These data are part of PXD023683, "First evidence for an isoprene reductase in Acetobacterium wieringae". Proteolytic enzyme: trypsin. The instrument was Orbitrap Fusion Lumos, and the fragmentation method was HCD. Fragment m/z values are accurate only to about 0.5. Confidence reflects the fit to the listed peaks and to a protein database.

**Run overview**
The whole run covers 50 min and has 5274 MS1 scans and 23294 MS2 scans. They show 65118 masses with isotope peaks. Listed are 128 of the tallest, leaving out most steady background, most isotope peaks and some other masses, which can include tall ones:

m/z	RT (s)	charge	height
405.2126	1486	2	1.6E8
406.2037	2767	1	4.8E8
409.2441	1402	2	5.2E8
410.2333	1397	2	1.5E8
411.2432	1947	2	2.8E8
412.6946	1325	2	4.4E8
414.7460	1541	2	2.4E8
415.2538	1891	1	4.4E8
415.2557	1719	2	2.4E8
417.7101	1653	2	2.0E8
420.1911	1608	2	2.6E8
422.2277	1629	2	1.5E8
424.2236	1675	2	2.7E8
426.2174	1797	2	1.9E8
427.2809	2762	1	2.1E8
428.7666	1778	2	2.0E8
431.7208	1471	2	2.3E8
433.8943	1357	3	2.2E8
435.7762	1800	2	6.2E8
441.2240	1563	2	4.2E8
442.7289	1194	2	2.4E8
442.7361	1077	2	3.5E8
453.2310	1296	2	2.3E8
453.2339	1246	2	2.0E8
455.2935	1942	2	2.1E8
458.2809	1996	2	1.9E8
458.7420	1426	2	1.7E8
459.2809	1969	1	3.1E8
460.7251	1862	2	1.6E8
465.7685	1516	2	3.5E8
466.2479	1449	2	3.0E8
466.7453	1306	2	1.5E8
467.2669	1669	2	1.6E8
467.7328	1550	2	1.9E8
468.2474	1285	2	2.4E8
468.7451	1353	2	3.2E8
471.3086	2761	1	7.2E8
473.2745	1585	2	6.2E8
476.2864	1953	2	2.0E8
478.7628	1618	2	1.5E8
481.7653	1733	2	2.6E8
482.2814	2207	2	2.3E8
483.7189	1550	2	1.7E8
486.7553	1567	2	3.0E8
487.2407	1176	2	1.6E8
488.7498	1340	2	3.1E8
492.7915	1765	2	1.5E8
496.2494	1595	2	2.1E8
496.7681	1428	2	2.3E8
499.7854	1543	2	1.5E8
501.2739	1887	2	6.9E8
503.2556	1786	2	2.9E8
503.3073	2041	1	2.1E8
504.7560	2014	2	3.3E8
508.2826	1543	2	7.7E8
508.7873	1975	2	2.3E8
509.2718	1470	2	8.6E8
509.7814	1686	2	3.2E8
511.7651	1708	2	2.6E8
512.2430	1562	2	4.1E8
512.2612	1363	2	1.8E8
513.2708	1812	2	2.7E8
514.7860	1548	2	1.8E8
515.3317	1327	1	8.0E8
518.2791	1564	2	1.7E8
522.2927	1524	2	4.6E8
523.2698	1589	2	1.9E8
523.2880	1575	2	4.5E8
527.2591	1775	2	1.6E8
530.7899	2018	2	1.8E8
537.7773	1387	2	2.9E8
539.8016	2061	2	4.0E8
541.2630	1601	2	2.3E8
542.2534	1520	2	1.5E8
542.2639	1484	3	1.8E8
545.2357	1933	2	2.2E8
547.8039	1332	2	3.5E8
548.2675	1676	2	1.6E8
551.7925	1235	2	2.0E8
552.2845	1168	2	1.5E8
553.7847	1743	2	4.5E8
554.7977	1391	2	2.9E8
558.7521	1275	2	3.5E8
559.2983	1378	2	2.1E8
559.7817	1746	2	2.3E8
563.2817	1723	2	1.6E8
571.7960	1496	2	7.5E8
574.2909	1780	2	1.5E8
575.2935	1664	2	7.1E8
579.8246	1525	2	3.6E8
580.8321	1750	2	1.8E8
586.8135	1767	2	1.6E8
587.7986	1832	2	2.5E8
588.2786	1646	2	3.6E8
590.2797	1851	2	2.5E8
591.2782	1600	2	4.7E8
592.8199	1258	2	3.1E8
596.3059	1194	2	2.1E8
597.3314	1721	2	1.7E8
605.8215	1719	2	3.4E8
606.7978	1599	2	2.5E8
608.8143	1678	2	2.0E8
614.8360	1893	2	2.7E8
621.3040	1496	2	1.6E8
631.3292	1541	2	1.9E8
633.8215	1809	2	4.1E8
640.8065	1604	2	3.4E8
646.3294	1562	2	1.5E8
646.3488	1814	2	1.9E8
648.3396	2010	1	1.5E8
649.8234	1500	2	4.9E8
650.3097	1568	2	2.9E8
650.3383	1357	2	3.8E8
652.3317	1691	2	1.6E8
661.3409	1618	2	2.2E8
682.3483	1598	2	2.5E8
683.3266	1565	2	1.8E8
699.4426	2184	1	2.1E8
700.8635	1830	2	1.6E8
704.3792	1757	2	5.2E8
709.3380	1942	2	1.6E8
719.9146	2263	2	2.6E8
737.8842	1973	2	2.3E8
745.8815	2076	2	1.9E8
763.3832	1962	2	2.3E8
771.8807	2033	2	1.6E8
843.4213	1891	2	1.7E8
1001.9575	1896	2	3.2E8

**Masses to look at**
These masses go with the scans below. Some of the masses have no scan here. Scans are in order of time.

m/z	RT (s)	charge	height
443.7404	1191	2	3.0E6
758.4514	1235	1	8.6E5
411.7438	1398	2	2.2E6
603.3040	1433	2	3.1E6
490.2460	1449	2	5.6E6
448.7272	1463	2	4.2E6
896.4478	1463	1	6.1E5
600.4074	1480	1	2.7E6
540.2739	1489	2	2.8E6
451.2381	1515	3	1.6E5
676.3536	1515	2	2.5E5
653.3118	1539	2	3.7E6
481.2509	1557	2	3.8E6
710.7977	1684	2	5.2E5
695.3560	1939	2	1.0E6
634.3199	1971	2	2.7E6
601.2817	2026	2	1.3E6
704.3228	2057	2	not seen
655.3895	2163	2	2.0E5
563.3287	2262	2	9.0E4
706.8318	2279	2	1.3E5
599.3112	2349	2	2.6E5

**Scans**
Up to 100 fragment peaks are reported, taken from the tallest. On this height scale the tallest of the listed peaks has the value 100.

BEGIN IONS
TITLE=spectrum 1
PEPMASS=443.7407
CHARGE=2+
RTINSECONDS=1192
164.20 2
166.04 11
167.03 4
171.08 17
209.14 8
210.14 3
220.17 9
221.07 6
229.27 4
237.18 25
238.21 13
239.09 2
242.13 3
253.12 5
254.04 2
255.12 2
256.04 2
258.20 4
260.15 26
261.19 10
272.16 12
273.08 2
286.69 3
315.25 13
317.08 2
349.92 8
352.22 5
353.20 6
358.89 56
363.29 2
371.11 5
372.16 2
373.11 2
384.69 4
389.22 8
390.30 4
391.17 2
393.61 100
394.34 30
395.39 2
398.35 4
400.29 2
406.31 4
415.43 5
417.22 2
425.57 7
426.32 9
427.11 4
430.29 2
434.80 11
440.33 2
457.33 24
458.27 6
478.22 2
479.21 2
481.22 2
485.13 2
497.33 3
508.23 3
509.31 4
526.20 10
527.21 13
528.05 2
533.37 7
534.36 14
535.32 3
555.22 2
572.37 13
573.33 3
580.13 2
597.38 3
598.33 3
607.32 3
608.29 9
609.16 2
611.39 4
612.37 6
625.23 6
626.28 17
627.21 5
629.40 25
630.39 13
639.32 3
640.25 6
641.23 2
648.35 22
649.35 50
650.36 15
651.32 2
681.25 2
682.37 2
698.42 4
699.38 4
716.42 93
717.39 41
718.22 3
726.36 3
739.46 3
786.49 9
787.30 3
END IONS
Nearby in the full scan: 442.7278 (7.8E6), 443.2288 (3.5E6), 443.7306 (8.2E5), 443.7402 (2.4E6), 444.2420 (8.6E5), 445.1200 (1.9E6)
Peak annotations: 272.16 is y2, 400.29 is y3, 457.33 is y4, 572.37 is y5, 629.40 is y6, 716.42 is y7, 358.89 is y7++, 171.08 is b2, 258.20 is b3, 315.25 is b4, 611.39 is y6-H2O, 612.37 is y6-NH3, 698.42 is y7-H2O, 597.38 is b7-H2O, 598.33 is b7-NH3, 434.80 is prec-H2O++, 458.27 is y4 13C, 573.33 is y5 13C, 630.39 is y6 13C, 717.39 is y7 13C
Hits: {"GLSGDGKPR": "99%"}

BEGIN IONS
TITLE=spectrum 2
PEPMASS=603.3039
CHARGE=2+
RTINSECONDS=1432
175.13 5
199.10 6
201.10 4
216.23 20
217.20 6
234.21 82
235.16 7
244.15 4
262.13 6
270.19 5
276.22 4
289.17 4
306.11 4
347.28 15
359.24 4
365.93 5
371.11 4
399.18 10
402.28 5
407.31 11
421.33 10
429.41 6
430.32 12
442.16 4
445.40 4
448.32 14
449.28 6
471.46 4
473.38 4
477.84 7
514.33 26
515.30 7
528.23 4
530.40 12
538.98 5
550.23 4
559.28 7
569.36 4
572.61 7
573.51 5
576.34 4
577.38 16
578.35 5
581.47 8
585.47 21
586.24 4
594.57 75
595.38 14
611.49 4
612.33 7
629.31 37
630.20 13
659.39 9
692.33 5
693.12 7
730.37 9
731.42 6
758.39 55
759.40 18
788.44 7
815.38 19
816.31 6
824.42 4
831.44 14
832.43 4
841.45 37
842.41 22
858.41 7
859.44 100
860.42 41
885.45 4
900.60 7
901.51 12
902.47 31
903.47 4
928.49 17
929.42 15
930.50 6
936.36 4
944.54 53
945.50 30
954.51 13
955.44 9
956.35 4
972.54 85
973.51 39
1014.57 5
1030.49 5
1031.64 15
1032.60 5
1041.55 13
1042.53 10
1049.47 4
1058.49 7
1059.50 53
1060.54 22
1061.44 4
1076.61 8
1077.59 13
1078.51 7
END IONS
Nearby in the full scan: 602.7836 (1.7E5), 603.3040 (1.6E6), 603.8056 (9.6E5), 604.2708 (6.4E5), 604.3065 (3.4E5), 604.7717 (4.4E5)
Peak annotations: 234.21 is y2, 347.28 is y3, 448.32 is y4, 577.38 is y5, 692.33 is y6, 1049.47 is y9, 270.19 is b2, 399.18 is b3, 514.33 is b4, 629.31 is b5, 758.39 is b6, 859.44 is b7, 972.54 is b8, 1059.50 is b9, 530.40 is b9++, 216.23 is y2-H2O, 559.28 is y5-H2O, 612.33 is b5-NH3, 841.45 is b7-H2O, 954.51 is b8-H2O, 1041.55 is b9-H2O, 730.37 is a6, 831.44 is a7, 430.32 is y4-H2O or b7++, 594.57 is prec-H2O++, 515.30 is b4 13C, 578.35 is y5 13C, 630.20 is b5 13C, 759.40 is b6 13C, 860.42 is b7 13C, 973.51 is b8 13C, 1060.54 is b9 13C
Hits: {"RLEDDETLSK": "99%"}

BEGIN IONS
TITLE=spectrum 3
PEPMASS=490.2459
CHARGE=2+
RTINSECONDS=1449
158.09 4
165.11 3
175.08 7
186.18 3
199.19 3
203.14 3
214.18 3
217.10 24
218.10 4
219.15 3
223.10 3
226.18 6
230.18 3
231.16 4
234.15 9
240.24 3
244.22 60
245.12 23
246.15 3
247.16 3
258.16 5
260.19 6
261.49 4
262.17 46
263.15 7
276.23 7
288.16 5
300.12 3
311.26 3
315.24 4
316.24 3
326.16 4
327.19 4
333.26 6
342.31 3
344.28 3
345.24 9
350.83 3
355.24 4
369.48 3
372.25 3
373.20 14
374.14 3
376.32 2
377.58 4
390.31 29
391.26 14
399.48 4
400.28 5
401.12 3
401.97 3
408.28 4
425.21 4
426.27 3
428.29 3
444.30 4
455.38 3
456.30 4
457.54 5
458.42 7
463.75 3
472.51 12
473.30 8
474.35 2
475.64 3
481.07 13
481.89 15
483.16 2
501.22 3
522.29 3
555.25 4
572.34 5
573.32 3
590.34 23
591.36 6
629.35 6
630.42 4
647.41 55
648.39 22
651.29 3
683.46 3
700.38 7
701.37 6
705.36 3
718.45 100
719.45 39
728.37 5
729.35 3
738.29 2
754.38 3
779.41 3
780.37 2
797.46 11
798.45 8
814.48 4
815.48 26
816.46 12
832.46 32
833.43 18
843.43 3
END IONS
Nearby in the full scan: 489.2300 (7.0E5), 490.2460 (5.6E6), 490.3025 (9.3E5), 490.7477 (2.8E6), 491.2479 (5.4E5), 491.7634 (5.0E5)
Peak annotations: 276.23 is y2, 647.41 is y6, 718.45 is y7, 832.46 is y8, 262.17 is b2, 333.26 is b3, 833.43 is b8, 258.16 is y2-H2O, 629.35 is y6-H2O, 700.38 is y7-H2O, 814.48 is y8-H2O, 244.22 is b2-H2O, 315.24 is b3-H2O, 234.15 is a2, 373.20 is b4-NH3 or y3-NH3, 390.31 is y3 or b4, 590.34 is y5 or b6, 815.48 is y8-NH3 or b8-H2O, 648.39 is y6 13C, 719.45 is y7 13C
Hits: {"FNAGTVNEK": "99%"}

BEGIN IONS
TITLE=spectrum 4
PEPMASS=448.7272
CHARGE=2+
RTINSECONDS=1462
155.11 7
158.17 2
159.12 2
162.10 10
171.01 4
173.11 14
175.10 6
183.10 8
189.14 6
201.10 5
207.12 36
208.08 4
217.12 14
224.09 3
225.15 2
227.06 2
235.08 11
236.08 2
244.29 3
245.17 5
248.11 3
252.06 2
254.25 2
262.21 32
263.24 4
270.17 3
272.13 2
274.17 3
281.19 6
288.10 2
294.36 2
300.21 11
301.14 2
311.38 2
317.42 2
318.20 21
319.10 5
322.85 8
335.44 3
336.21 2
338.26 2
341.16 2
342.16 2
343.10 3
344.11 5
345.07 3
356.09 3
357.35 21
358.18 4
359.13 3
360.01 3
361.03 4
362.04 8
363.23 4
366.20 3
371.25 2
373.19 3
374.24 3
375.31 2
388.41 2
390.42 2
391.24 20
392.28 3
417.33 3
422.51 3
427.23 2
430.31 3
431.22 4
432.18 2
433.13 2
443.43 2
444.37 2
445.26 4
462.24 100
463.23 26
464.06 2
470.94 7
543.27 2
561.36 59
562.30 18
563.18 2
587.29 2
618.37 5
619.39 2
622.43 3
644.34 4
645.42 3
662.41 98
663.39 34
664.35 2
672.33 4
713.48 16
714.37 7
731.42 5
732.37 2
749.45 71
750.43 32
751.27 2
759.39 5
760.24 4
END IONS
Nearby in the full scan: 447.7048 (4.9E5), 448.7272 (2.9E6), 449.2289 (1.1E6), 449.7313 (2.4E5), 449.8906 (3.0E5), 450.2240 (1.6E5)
Peak annotations: 175.10 is y1, 262.21 is y2, 391.24 is y3, 462.24 is y4, 561.36 is y5, 662.41 is y6, 749.45 is y7, 235.08 is b2, 245.17 is y2-NH3, 373.19 is y3-H2O, 445.26 is y4-NH3, 644.34 is y6-H2O, 322.85 is y6-H2O++, 731.42 is y7-H2O, 217.12 is b2-H2O, 318.20 is b3-H2O, 417.33 is b4-H2O, 207.12 is a2, 392.28 is y3 13C, 463.23 is y4 13C, 562.30 is y5 13C, 663.39 is y6 13C, 750.43 is y7 13C
Hits: {"FSTVAESR": "99%"}

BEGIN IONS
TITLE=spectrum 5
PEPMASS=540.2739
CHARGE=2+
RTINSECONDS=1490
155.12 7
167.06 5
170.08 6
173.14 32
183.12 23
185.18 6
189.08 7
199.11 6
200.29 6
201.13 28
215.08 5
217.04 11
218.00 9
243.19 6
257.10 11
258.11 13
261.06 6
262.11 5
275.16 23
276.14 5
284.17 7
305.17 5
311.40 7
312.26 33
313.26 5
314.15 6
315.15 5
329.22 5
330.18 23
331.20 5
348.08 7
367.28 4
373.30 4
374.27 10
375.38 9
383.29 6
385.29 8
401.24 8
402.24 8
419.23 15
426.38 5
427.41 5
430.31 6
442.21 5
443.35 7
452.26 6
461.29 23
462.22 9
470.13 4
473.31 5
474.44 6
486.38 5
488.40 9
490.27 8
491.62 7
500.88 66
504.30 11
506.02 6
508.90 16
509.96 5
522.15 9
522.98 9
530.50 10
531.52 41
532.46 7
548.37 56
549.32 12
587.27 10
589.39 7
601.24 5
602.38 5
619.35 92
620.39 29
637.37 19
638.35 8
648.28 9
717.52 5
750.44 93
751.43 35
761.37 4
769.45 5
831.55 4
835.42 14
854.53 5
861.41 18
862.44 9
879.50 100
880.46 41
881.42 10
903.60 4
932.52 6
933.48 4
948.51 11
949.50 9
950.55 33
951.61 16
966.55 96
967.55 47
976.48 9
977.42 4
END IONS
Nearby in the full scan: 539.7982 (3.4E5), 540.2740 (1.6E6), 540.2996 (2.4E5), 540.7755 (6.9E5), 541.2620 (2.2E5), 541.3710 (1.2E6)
Peak annotations: 275.16 is y2, 374.27 is y3, 548.37 is y5, 619.35 is y6, 750.44 is y7, 879.50 is y8, 966.55 is y9, 201.13 is b2, 330.18 is b3, 948.51 is y9-H2O, 183.12 is b2-H2O, 312.26 is b3-H2O, 173.14 is a2, 504.30 is a5, 461.29 is b4 or y4, 531.52 is prec-H2O++, 549.32 is y5 13C, 620.39 is y6 13C, 751.43 is y7 13C, 880.46 is y8 13C, 967.55 is y9 13C
Hits: {"LSEMASSVQK": "99%"}

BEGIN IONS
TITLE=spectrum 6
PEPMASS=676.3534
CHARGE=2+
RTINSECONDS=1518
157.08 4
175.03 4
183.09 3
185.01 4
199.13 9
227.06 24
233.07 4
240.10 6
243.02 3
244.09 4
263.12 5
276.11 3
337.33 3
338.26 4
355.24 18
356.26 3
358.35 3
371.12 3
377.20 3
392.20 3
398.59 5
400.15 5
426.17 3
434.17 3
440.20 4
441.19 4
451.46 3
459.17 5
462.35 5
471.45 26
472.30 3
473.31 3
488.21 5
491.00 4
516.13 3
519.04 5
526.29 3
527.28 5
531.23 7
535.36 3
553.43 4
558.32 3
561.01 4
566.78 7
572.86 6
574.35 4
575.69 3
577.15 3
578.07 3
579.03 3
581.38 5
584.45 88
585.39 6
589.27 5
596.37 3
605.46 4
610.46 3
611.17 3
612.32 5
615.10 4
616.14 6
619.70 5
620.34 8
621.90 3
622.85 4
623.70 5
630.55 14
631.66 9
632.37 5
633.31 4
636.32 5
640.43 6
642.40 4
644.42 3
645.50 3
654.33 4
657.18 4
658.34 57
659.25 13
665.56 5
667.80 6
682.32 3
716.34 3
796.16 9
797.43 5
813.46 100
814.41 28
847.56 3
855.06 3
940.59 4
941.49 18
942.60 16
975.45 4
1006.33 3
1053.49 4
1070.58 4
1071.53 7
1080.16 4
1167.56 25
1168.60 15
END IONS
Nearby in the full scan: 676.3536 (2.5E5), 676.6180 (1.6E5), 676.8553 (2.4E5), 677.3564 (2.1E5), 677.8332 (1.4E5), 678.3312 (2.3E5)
Peak annotations: 175.03 is y1, 338.26 is y2, 716.34 is y5, 813.46 is y6, 941.49 is y7, 471.45 is y7++, 1070.58 is y8, 1167.56 is y9, 584.45 is y9++, 185.01 is b2, 636.32 is b6, 1053.49 is y8-NH3, 814.41 is y6 13C, 1168.60 is y9 13C
Hits: {"LAPEKPYSQYR": "98%"}

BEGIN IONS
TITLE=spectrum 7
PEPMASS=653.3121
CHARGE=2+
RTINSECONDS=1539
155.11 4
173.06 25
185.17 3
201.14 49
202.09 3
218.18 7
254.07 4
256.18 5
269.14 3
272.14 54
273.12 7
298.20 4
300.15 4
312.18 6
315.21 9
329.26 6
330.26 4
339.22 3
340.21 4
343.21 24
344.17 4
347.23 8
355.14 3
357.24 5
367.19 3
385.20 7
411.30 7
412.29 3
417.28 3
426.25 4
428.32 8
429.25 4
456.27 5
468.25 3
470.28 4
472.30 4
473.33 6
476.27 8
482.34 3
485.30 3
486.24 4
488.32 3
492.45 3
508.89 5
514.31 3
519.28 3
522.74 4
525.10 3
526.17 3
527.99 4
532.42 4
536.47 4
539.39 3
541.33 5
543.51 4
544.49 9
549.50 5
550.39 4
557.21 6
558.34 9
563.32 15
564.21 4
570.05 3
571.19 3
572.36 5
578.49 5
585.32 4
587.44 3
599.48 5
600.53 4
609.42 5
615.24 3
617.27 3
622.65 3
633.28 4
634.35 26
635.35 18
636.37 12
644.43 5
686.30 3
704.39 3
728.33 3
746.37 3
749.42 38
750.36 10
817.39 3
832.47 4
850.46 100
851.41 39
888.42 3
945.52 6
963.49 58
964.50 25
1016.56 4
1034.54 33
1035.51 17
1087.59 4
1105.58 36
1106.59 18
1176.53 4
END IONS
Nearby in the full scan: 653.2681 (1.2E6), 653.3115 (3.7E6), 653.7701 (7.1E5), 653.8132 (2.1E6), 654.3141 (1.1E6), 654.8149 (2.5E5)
Peak annotations: 218.18 is y2, 347.23 is y3, 476.27 is y4, 563.32 is y5, 634.35 is y6, 749.42 is y7, 850.46 is y8, 963.49 is y9, 1034.54 is y10, 1105.58 is y11, 201.14 is b2, 272.14 is b3, 343.21 is b4, 456.27 is b5, 329.26 is y3-H2O, 617.27 is y6-NH3, 832.47 is y8-H2O, 945.52 is y9-H2O, 1016.56 is y10-H2O, 1087.59 is y11-H2O, 544.49 is y11-H2O++, 254.07 is b3-H2O, 539.39 is b6-H2O, 173.06 is a2, 315.21 is a4, 428.32 is a5, 564.21 is y5 13C, 750.36 is y7 13C, 851.41 is y8 13C, 964.50 is y9 13C, 1035.51 is y10 13C, 1106.59 is y11 13C
Hits: {"AEAALTDASEEAK": "99%"}

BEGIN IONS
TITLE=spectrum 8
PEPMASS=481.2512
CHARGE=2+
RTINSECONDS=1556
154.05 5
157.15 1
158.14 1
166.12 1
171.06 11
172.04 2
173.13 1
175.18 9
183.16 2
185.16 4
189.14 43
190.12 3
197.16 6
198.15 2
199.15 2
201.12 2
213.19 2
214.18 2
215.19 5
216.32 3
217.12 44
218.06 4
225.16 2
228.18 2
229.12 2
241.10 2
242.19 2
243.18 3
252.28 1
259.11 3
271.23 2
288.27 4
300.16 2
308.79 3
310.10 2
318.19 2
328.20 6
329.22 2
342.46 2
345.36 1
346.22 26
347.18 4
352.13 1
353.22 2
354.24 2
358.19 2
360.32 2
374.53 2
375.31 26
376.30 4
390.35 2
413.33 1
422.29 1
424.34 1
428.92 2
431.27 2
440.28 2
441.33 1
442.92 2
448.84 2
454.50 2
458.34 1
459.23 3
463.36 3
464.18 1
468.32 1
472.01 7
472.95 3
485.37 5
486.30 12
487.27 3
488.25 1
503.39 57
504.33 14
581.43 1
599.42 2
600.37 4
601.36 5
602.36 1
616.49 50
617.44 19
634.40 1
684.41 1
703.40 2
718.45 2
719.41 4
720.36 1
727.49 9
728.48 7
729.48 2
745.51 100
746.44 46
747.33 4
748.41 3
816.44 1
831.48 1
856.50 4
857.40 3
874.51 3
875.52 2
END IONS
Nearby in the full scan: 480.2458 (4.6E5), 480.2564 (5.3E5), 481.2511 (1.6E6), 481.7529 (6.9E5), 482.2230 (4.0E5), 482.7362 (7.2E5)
Peak annotations: 175.18 is y1, 288.27 is y2, 375.31 is y3, 503.39 is y4, 616.49 is y5, 308.79 is y5++, 745.51 is y6, 874.51 is y7, 217.12 is b2, 346.22 is b3, 459.23 is b4, 271.23 is y2-NH3, 485.37 is y4-H2O, 486.30 is y4-NH3, 727.49 is y6-H2O, 856.50 is y7-H2O, 199.15 is b2-H2O, 328.20 is b3-H2O, 189.14 is a2, 431.27 is a4, 376.30 is y3 13C, 487.27 is y4-NH3 13C, 504.33 is y4 13C, 617.44 is y5 13C, 746.44 is y6 13C, 875.52 is y7 13C
Hits: {"SEEIQSIR": "99%"}

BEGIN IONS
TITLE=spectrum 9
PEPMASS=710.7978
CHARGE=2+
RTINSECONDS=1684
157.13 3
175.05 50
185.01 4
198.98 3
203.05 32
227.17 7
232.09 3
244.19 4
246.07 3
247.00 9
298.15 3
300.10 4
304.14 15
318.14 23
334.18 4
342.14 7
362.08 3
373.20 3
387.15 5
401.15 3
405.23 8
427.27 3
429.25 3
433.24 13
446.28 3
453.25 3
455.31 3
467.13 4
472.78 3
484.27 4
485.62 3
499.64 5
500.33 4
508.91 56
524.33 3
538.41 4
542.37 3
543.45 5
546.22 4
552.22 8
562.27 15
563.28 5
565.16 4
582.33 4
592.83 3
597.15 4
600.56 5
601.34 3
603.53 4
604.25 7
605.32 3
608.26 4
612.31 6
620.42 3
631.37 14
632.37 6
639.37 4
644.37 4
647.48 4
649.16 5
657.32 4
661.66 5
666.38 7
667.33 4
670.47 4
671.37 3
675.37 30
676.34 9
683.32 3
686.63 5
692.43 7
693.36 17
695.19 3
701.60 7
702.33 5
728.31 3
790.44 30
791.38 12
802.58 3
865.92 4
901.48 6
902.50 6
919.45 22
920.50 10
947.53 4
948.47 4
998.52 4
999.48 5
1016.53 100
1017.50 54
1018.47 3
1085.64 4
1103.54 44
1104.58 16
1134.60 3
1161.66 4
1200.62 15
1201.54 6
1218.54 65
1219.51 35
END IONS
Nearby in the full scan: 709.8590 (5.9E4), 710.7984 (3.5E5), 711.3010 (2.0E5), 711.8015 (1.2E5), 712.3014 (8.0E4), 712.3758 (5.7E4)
Peak annotations: 304.14 is y2, 433.24 is y3, 562.27 is y4, 675.37 is y5, 790.44 is y6, 919.45 is y7, 1016.53 is y8, 508.91 is y8++, 1103.54 is y9, 552.22 is y9++, 1218.54 is y10, 203.05 is b2, 318.14 is b3, 405.23 is b4, 631.37 is b6, 157.13 is y1-H2O, 657.32 is y5-H2O, 901.48 is y7-H2O, 998.52 is y8-H2O, 999.48 is y8-NH3, 1200.62 is y10-H2O, 185.01 is b2-H2O, 300.10 is b3-H2O, 387.15 is b4-H2O, 484.27 is b5-H2O, 728.31 is b7-H2O, 175.05 is y1 or a2, 563.28 is y4 13C, 632.37 is b6 13C, 676.34 is y5 13C, 791.38 is y6 13C, 920.50 is y7 13C, 1017.50 is y8 13C, 1104.58 is y9 13C, 1219.51 is y10 13C
Hits: {"AMDSPEDIEEER": "99%"}

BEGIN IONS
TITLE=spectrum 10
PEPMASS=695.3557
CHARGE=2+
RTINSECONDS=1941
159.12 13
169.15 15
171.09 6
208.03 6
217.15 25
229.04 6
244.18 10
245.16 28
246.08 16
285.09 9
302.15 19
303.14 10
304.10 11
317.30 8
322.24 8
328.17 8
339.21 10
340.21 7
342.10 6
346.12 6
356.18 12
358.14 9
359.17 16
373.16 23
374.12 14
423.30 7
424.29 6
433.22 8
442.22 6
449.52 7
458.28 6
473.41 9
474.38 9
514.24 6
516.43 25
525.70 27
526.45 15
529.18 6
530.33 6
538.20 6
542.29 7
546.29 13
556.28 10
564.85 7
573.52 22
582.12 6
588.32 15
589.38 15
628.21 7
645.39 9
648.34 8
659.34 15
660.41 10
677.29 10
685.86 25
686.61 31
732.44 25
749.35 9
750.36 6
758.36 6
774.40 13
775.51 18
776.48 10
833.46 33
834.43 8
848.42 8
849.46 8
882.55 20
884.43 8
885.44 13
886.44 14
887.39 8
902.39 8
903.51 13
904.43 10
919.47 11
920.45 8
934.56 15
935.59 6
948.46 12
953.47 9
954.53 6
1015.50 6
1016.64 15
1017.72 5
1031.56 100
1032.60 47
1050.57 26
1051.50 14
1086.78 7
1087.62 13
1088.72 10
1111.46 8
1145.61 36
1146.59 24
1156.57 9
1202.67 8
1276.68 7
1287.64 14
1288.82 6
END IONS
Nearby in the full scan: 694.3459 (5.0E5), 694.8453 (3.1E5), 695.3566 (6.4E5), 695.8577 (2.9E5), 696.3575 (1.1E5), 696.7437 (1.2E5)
Peak annotations: 304.10 is y2, 433.22 is y3, 546.29 is y4, 645.39 is y5, 732.44 is y6, 833.46 is y7, 934.56 is y8, 1031.56 is y9, 516.43 is y9++, 1145.61 is y10, 573.52 is y10++, 1276.68 is y11, 245.16 is b2, 359.17 is b3, 342.10 is b3-NH3, 217.15 is a2, 686.61 is prec-H2O++, 834.43 is y7 13C, 935.59 is y8 13C, 1032.60 is y9 13C, 1146.59 is y10 13C
Hits: {"IMNPTTSVLEER": "99%"}

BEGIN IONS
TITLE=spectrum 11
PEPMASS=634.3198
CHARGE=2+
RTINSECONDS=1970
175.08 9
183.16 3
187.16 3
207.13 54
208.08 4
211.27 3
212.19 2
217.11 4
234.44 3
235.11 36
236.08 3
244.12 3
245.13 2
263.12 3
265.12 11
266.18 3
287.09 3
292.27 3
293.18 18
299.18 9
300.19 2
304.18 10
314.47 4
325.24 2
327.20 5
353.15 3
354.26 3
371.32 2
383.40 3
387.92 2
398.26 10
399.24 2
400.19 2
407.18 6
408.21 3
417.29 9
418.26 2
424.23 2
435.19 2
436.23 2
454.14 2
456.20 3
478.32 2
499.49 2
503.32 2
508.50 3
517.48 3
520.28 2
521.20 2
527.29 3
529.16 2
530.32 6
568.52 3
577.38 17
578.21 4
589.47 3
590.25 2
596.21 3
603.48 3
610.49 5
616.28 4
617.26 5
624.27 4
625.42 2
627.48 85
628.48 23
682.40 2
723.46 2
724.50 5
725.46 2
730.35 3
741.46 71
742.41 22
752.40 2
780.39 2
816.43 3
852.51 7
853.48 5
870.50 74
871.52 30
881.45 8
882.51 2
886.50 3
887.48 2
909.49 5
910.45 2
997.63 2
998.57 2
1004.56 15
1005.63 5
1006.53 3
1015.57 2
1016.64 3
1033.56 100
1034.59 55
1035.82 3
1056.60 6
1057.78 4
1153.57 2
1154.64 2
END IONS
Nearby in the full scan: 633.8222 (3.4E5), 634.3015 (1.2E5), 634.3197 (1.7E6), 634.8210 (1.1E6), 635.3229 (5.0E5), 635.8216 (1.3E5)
Peak annotations: 175.08 is y1, 304.18 is y2, 417.29 is y3, 530.32 is y4, 627.48 is y5, 741.46 is y6, 870.50 is y7, 1033.56 is y8, 235.11 is b2, 398.26 is b3, 527.29 is b4, 723.46 is y6-H2O, 852.51 is y7-H2O, 1015.57 is y8-H2O, 217.11 is b2-H2O, 624.27 is b5-NH3, 207.13 is a2, 418.26 is y3 13C, 628.48 is y5 13C, 742.41 is y6 13C, 871.52 is y7 13C, 1034.59 is y8 13C
Hits: {"AYYENPLIER": "99%"}

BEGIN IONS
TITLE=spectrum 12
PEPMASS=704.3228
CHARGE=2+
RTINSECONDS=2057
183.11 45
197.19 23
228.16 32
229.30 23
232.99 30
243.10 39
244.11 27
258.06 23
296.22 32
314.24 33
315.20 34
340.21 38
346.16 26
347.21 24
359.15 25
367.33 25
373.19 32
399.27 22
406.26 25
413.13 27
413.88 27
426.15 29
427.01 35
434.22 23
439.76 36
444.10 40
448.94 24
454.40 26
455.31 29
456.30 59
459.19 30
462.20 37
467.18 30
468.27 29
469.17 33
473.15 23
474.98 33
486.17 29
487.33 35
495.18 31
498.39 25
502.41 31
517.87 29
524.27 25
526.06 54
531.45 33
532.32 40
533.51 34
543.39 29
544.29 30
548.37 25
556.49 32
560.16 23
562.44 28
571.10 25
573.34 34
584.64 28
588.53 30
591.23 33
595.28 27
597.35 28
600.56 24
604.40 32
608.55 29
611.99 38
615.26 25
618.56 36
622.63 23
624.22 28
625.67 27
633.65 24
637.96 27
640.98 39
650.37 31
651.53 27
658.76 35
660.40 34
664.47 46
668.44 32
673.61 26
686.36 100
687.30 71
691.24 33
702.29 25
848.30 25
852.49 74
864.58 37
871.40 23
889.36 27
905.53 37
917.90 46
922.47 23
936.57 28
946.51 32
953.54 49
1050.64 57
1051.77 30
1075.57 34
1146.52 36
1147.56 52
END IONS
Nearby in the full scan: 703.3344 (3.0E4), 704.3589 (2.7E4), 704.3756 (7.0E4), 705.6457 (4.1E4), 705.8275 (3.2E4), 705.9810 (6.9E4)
Peak annotations: no ion series assigned
Hits: no confident match

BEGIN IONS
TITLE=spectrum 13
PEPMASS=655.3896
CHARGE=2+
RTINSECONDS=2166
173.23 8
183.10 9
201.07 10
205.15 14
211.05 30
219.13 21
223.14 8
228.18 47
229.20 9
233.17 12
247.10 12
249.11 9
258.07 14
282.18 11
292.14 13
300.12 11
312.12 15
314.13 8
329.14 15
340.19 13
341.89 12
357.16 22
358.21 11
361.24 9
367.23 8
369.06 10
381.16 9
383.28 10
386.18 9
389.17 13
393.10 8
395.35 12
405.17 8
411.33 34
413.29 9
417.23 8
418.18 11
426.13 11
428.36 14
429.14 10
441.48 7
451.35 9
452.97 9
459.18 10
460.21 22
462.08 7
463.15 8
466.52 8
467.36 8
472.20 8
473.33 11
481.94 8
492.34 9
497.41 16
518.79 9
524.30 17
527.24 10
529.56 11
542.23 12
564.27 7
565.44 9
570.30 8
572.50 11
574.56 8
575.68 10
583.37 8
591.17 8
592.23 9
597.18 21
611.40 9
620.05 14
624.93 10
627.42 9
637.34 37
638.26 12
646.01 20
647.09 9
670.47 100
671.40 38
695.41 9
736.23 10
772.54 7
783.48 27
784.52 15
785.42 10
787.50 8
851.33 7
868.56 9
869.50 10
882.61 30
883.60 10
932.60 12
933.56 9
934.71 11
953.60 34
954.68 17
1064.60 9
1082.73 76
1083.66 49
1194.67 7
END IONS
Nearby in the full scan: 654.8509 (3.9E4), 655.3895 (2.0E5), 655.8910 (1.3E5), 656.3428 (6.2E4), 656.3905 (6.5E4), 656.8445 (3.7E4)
Peak annotations: 389.17 is y3, 460.21 is y4, 670.47 is y6, 783.48 is y7, 882.61 is y8, 953.60 is y9, 1082.73 is y10, 228.18 is b2, 357.16 is b3, 428.36 is b4, 527.24 is b5, 340.19 is b3-NH3, 411.33 is b4-NH3, 329.14 is a3, 671.40 is y6 13C, 784.52 is y7 13C, 883.60 is y8 13C, 954.68 is y9 13C, 1083.66 is y10 13C
Hits: {"VQEAVIPIALEK": "99%"}

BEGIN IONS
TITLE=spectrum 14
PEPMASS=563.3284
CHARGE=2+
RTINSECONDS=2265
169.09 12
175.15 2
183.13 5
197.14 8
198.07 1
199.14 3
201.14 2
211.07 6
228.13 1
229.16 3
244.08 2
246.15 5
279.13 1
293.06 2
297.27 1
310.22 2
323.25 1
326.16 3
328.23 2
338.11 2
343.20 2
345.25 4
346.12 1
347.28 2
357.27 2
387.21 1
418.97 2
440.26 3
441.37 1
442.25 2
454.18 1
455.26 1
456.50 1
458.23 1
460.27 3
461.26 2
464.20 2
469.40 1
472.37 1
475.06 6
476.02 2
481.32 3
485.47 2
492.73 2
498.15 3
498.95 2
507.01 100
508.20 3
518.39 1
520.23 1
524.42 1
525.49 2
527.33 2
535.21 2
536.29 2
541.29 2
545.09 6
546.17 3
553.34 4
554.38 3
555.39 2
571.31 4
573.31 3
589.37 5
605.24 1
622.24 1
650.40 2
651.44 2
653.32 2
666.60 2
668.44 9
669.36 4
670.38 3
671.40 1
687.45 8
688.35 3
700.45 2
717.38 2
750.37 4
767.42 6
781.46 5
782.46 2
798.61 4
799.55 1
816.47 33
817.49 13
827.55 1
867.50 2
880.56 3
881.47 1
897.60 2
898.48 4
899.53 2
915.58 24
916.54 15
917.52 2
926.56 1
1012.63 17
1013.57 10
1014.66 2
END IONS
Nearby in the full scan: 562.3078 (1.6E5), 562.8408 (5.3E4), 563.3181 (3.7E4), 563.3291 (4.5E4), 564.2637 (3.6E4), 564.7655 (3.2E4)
Peak annotations: 246.15 is y2, 345.25 is y3, 460.27 is y4, 573.31 is y5, 687.45 is y6, 816.47 is y7, 915.58 is y8, 1012.63 is y9, 507.01 is y9++, 310.22 is b3, 553.34 is b5, 781.46 is b7, 880.56 is b8, 229.16 is y2-NH3, 442.25 is y4-H2O, 898.48 is y8-NH3, 183.13 is a2, 688.35 is y6 13C, 782.46 is b7 13C, 817.49 is y7 13C, 881.47 is b8 13C, 899.53 is y8-NH3 13C, 916.54 is y8 13C, 1013.57 is y9 13C
Hits: {"IPVENLDVVK": "99%"}

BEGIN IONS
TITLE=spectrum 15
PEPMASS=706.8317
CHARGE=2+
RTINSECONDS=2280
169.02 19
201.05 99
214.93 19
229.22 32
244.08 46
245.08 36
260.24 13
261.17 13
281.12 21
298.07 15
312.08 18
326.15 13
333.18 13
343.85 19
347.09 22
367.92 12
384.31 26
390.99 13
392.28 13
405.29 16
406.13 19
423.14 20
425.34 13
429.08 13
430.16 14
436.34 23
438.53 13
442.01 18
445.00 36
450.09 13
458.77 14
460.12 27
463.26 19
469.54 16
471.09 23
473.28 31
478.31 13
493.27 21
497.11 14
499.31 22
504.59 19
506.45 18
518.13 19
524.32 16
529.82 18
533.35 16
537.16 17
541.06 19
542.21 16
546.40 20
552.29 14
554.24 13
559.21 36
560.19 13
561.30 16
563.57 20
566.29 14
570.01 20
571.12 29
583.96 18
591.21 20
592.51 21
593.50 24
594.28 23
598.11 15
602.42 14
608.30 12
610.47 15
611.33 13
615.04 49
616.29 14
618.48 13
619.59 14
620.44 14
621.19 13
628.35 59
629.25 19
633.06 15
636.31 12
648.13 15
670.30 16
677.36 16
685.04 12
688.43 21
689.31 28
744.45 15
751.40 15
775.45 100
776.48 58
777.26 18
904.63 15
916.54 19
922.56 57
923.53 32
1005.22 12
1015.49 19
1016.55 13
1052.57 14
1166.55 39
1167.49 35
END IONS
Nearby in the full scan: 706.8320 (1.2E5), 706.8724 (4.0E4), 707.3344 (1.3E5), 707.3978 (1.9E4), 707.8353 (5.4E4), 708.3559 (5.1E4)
Peak annotations: no ion series assigned
Hits: no reliable match

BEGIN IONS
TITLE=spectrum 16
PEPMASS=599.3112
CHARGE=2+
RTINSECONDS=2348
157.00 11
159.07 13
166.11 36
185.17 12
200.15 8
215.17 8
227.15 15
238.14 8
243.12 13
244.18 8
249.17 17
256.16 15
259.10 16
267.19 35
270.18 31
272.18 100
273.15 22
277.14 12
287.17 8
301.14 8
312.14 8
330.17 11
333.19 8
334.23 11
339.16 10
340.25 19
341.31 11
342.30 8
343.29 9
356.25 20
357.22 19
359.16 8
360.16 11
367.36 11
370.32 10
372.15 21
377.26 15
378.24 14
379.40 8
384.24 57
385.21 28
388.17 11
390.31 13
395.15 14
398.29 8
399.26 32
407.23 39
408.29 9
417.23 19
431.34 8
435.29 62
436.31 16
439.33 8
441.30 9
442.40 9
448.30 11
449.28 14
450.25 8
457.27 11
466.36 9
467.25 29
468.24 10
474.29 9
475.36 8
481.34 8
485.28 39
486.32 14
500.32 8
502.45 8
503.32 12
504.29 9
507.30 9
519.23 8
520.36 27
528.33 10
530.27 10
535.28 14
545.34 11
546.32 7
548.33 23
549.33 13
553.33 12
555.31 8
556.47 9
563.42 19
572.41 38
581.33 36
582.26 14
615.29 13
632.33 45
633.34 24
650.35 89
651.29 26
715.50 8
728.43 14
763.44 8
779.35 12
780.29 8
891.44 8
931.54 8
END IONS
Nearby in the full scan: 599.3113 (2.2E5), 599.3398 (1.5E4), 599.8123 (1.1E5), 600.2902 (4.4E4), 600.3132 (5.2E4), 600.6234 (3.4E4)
Peak annotations: 166.11 is y1, 267.19 is y2, 395.15 is y3, 466.36 is y4, 553.33 is y5, 650.35 is y6, 763.44 is y7, 159.07 is b2, 272.18 is b3, 435.29 is b4, 548.33 is b5, 931.54 is b9, 249.17 is y2-H2O, 377.26 is y3-H2O, 449.28 is y4-NH3, 535.28 is y5-H2O, 417.23 is b4-H2O, 407.23 is a4, 436.31 is b4 13C, 651.29 is y6 13C
Hits: {"TGLYIPSAQTF": "99%"}

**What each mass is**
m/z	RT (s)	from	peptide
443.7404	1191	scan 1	GLSGDGKPR
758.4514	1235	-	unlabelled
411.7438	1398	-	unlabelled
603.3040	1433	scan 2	RLEDDETLSK
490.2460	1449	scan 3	FNAGTVNEK
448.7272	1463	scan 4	FSTVAESR
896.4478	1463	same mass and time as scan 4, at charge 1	FSTVAESR
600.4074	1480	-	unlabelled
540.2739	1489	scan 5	LSEMASSVQK
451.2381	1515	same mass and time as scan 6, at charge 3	LAPEKPYSQYR
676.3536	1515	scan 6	LAPEKPYSQYR
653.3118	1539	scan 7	AEAALTDASEEAK
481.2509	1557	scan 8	SEEIQSIR
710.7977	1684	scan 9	AMDSPEDIEEER
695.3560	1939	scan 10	IMNPTTSVLEER
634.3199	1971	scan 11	AYYENPLIER
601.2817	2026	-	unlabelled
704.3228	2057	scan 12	unlabelled
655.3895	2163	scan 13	VQEAVIPIALEK
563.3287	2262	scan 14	IPVENLDVVK
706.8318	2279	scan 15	unlabelled
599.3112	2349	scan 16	TGLYIPSAQTF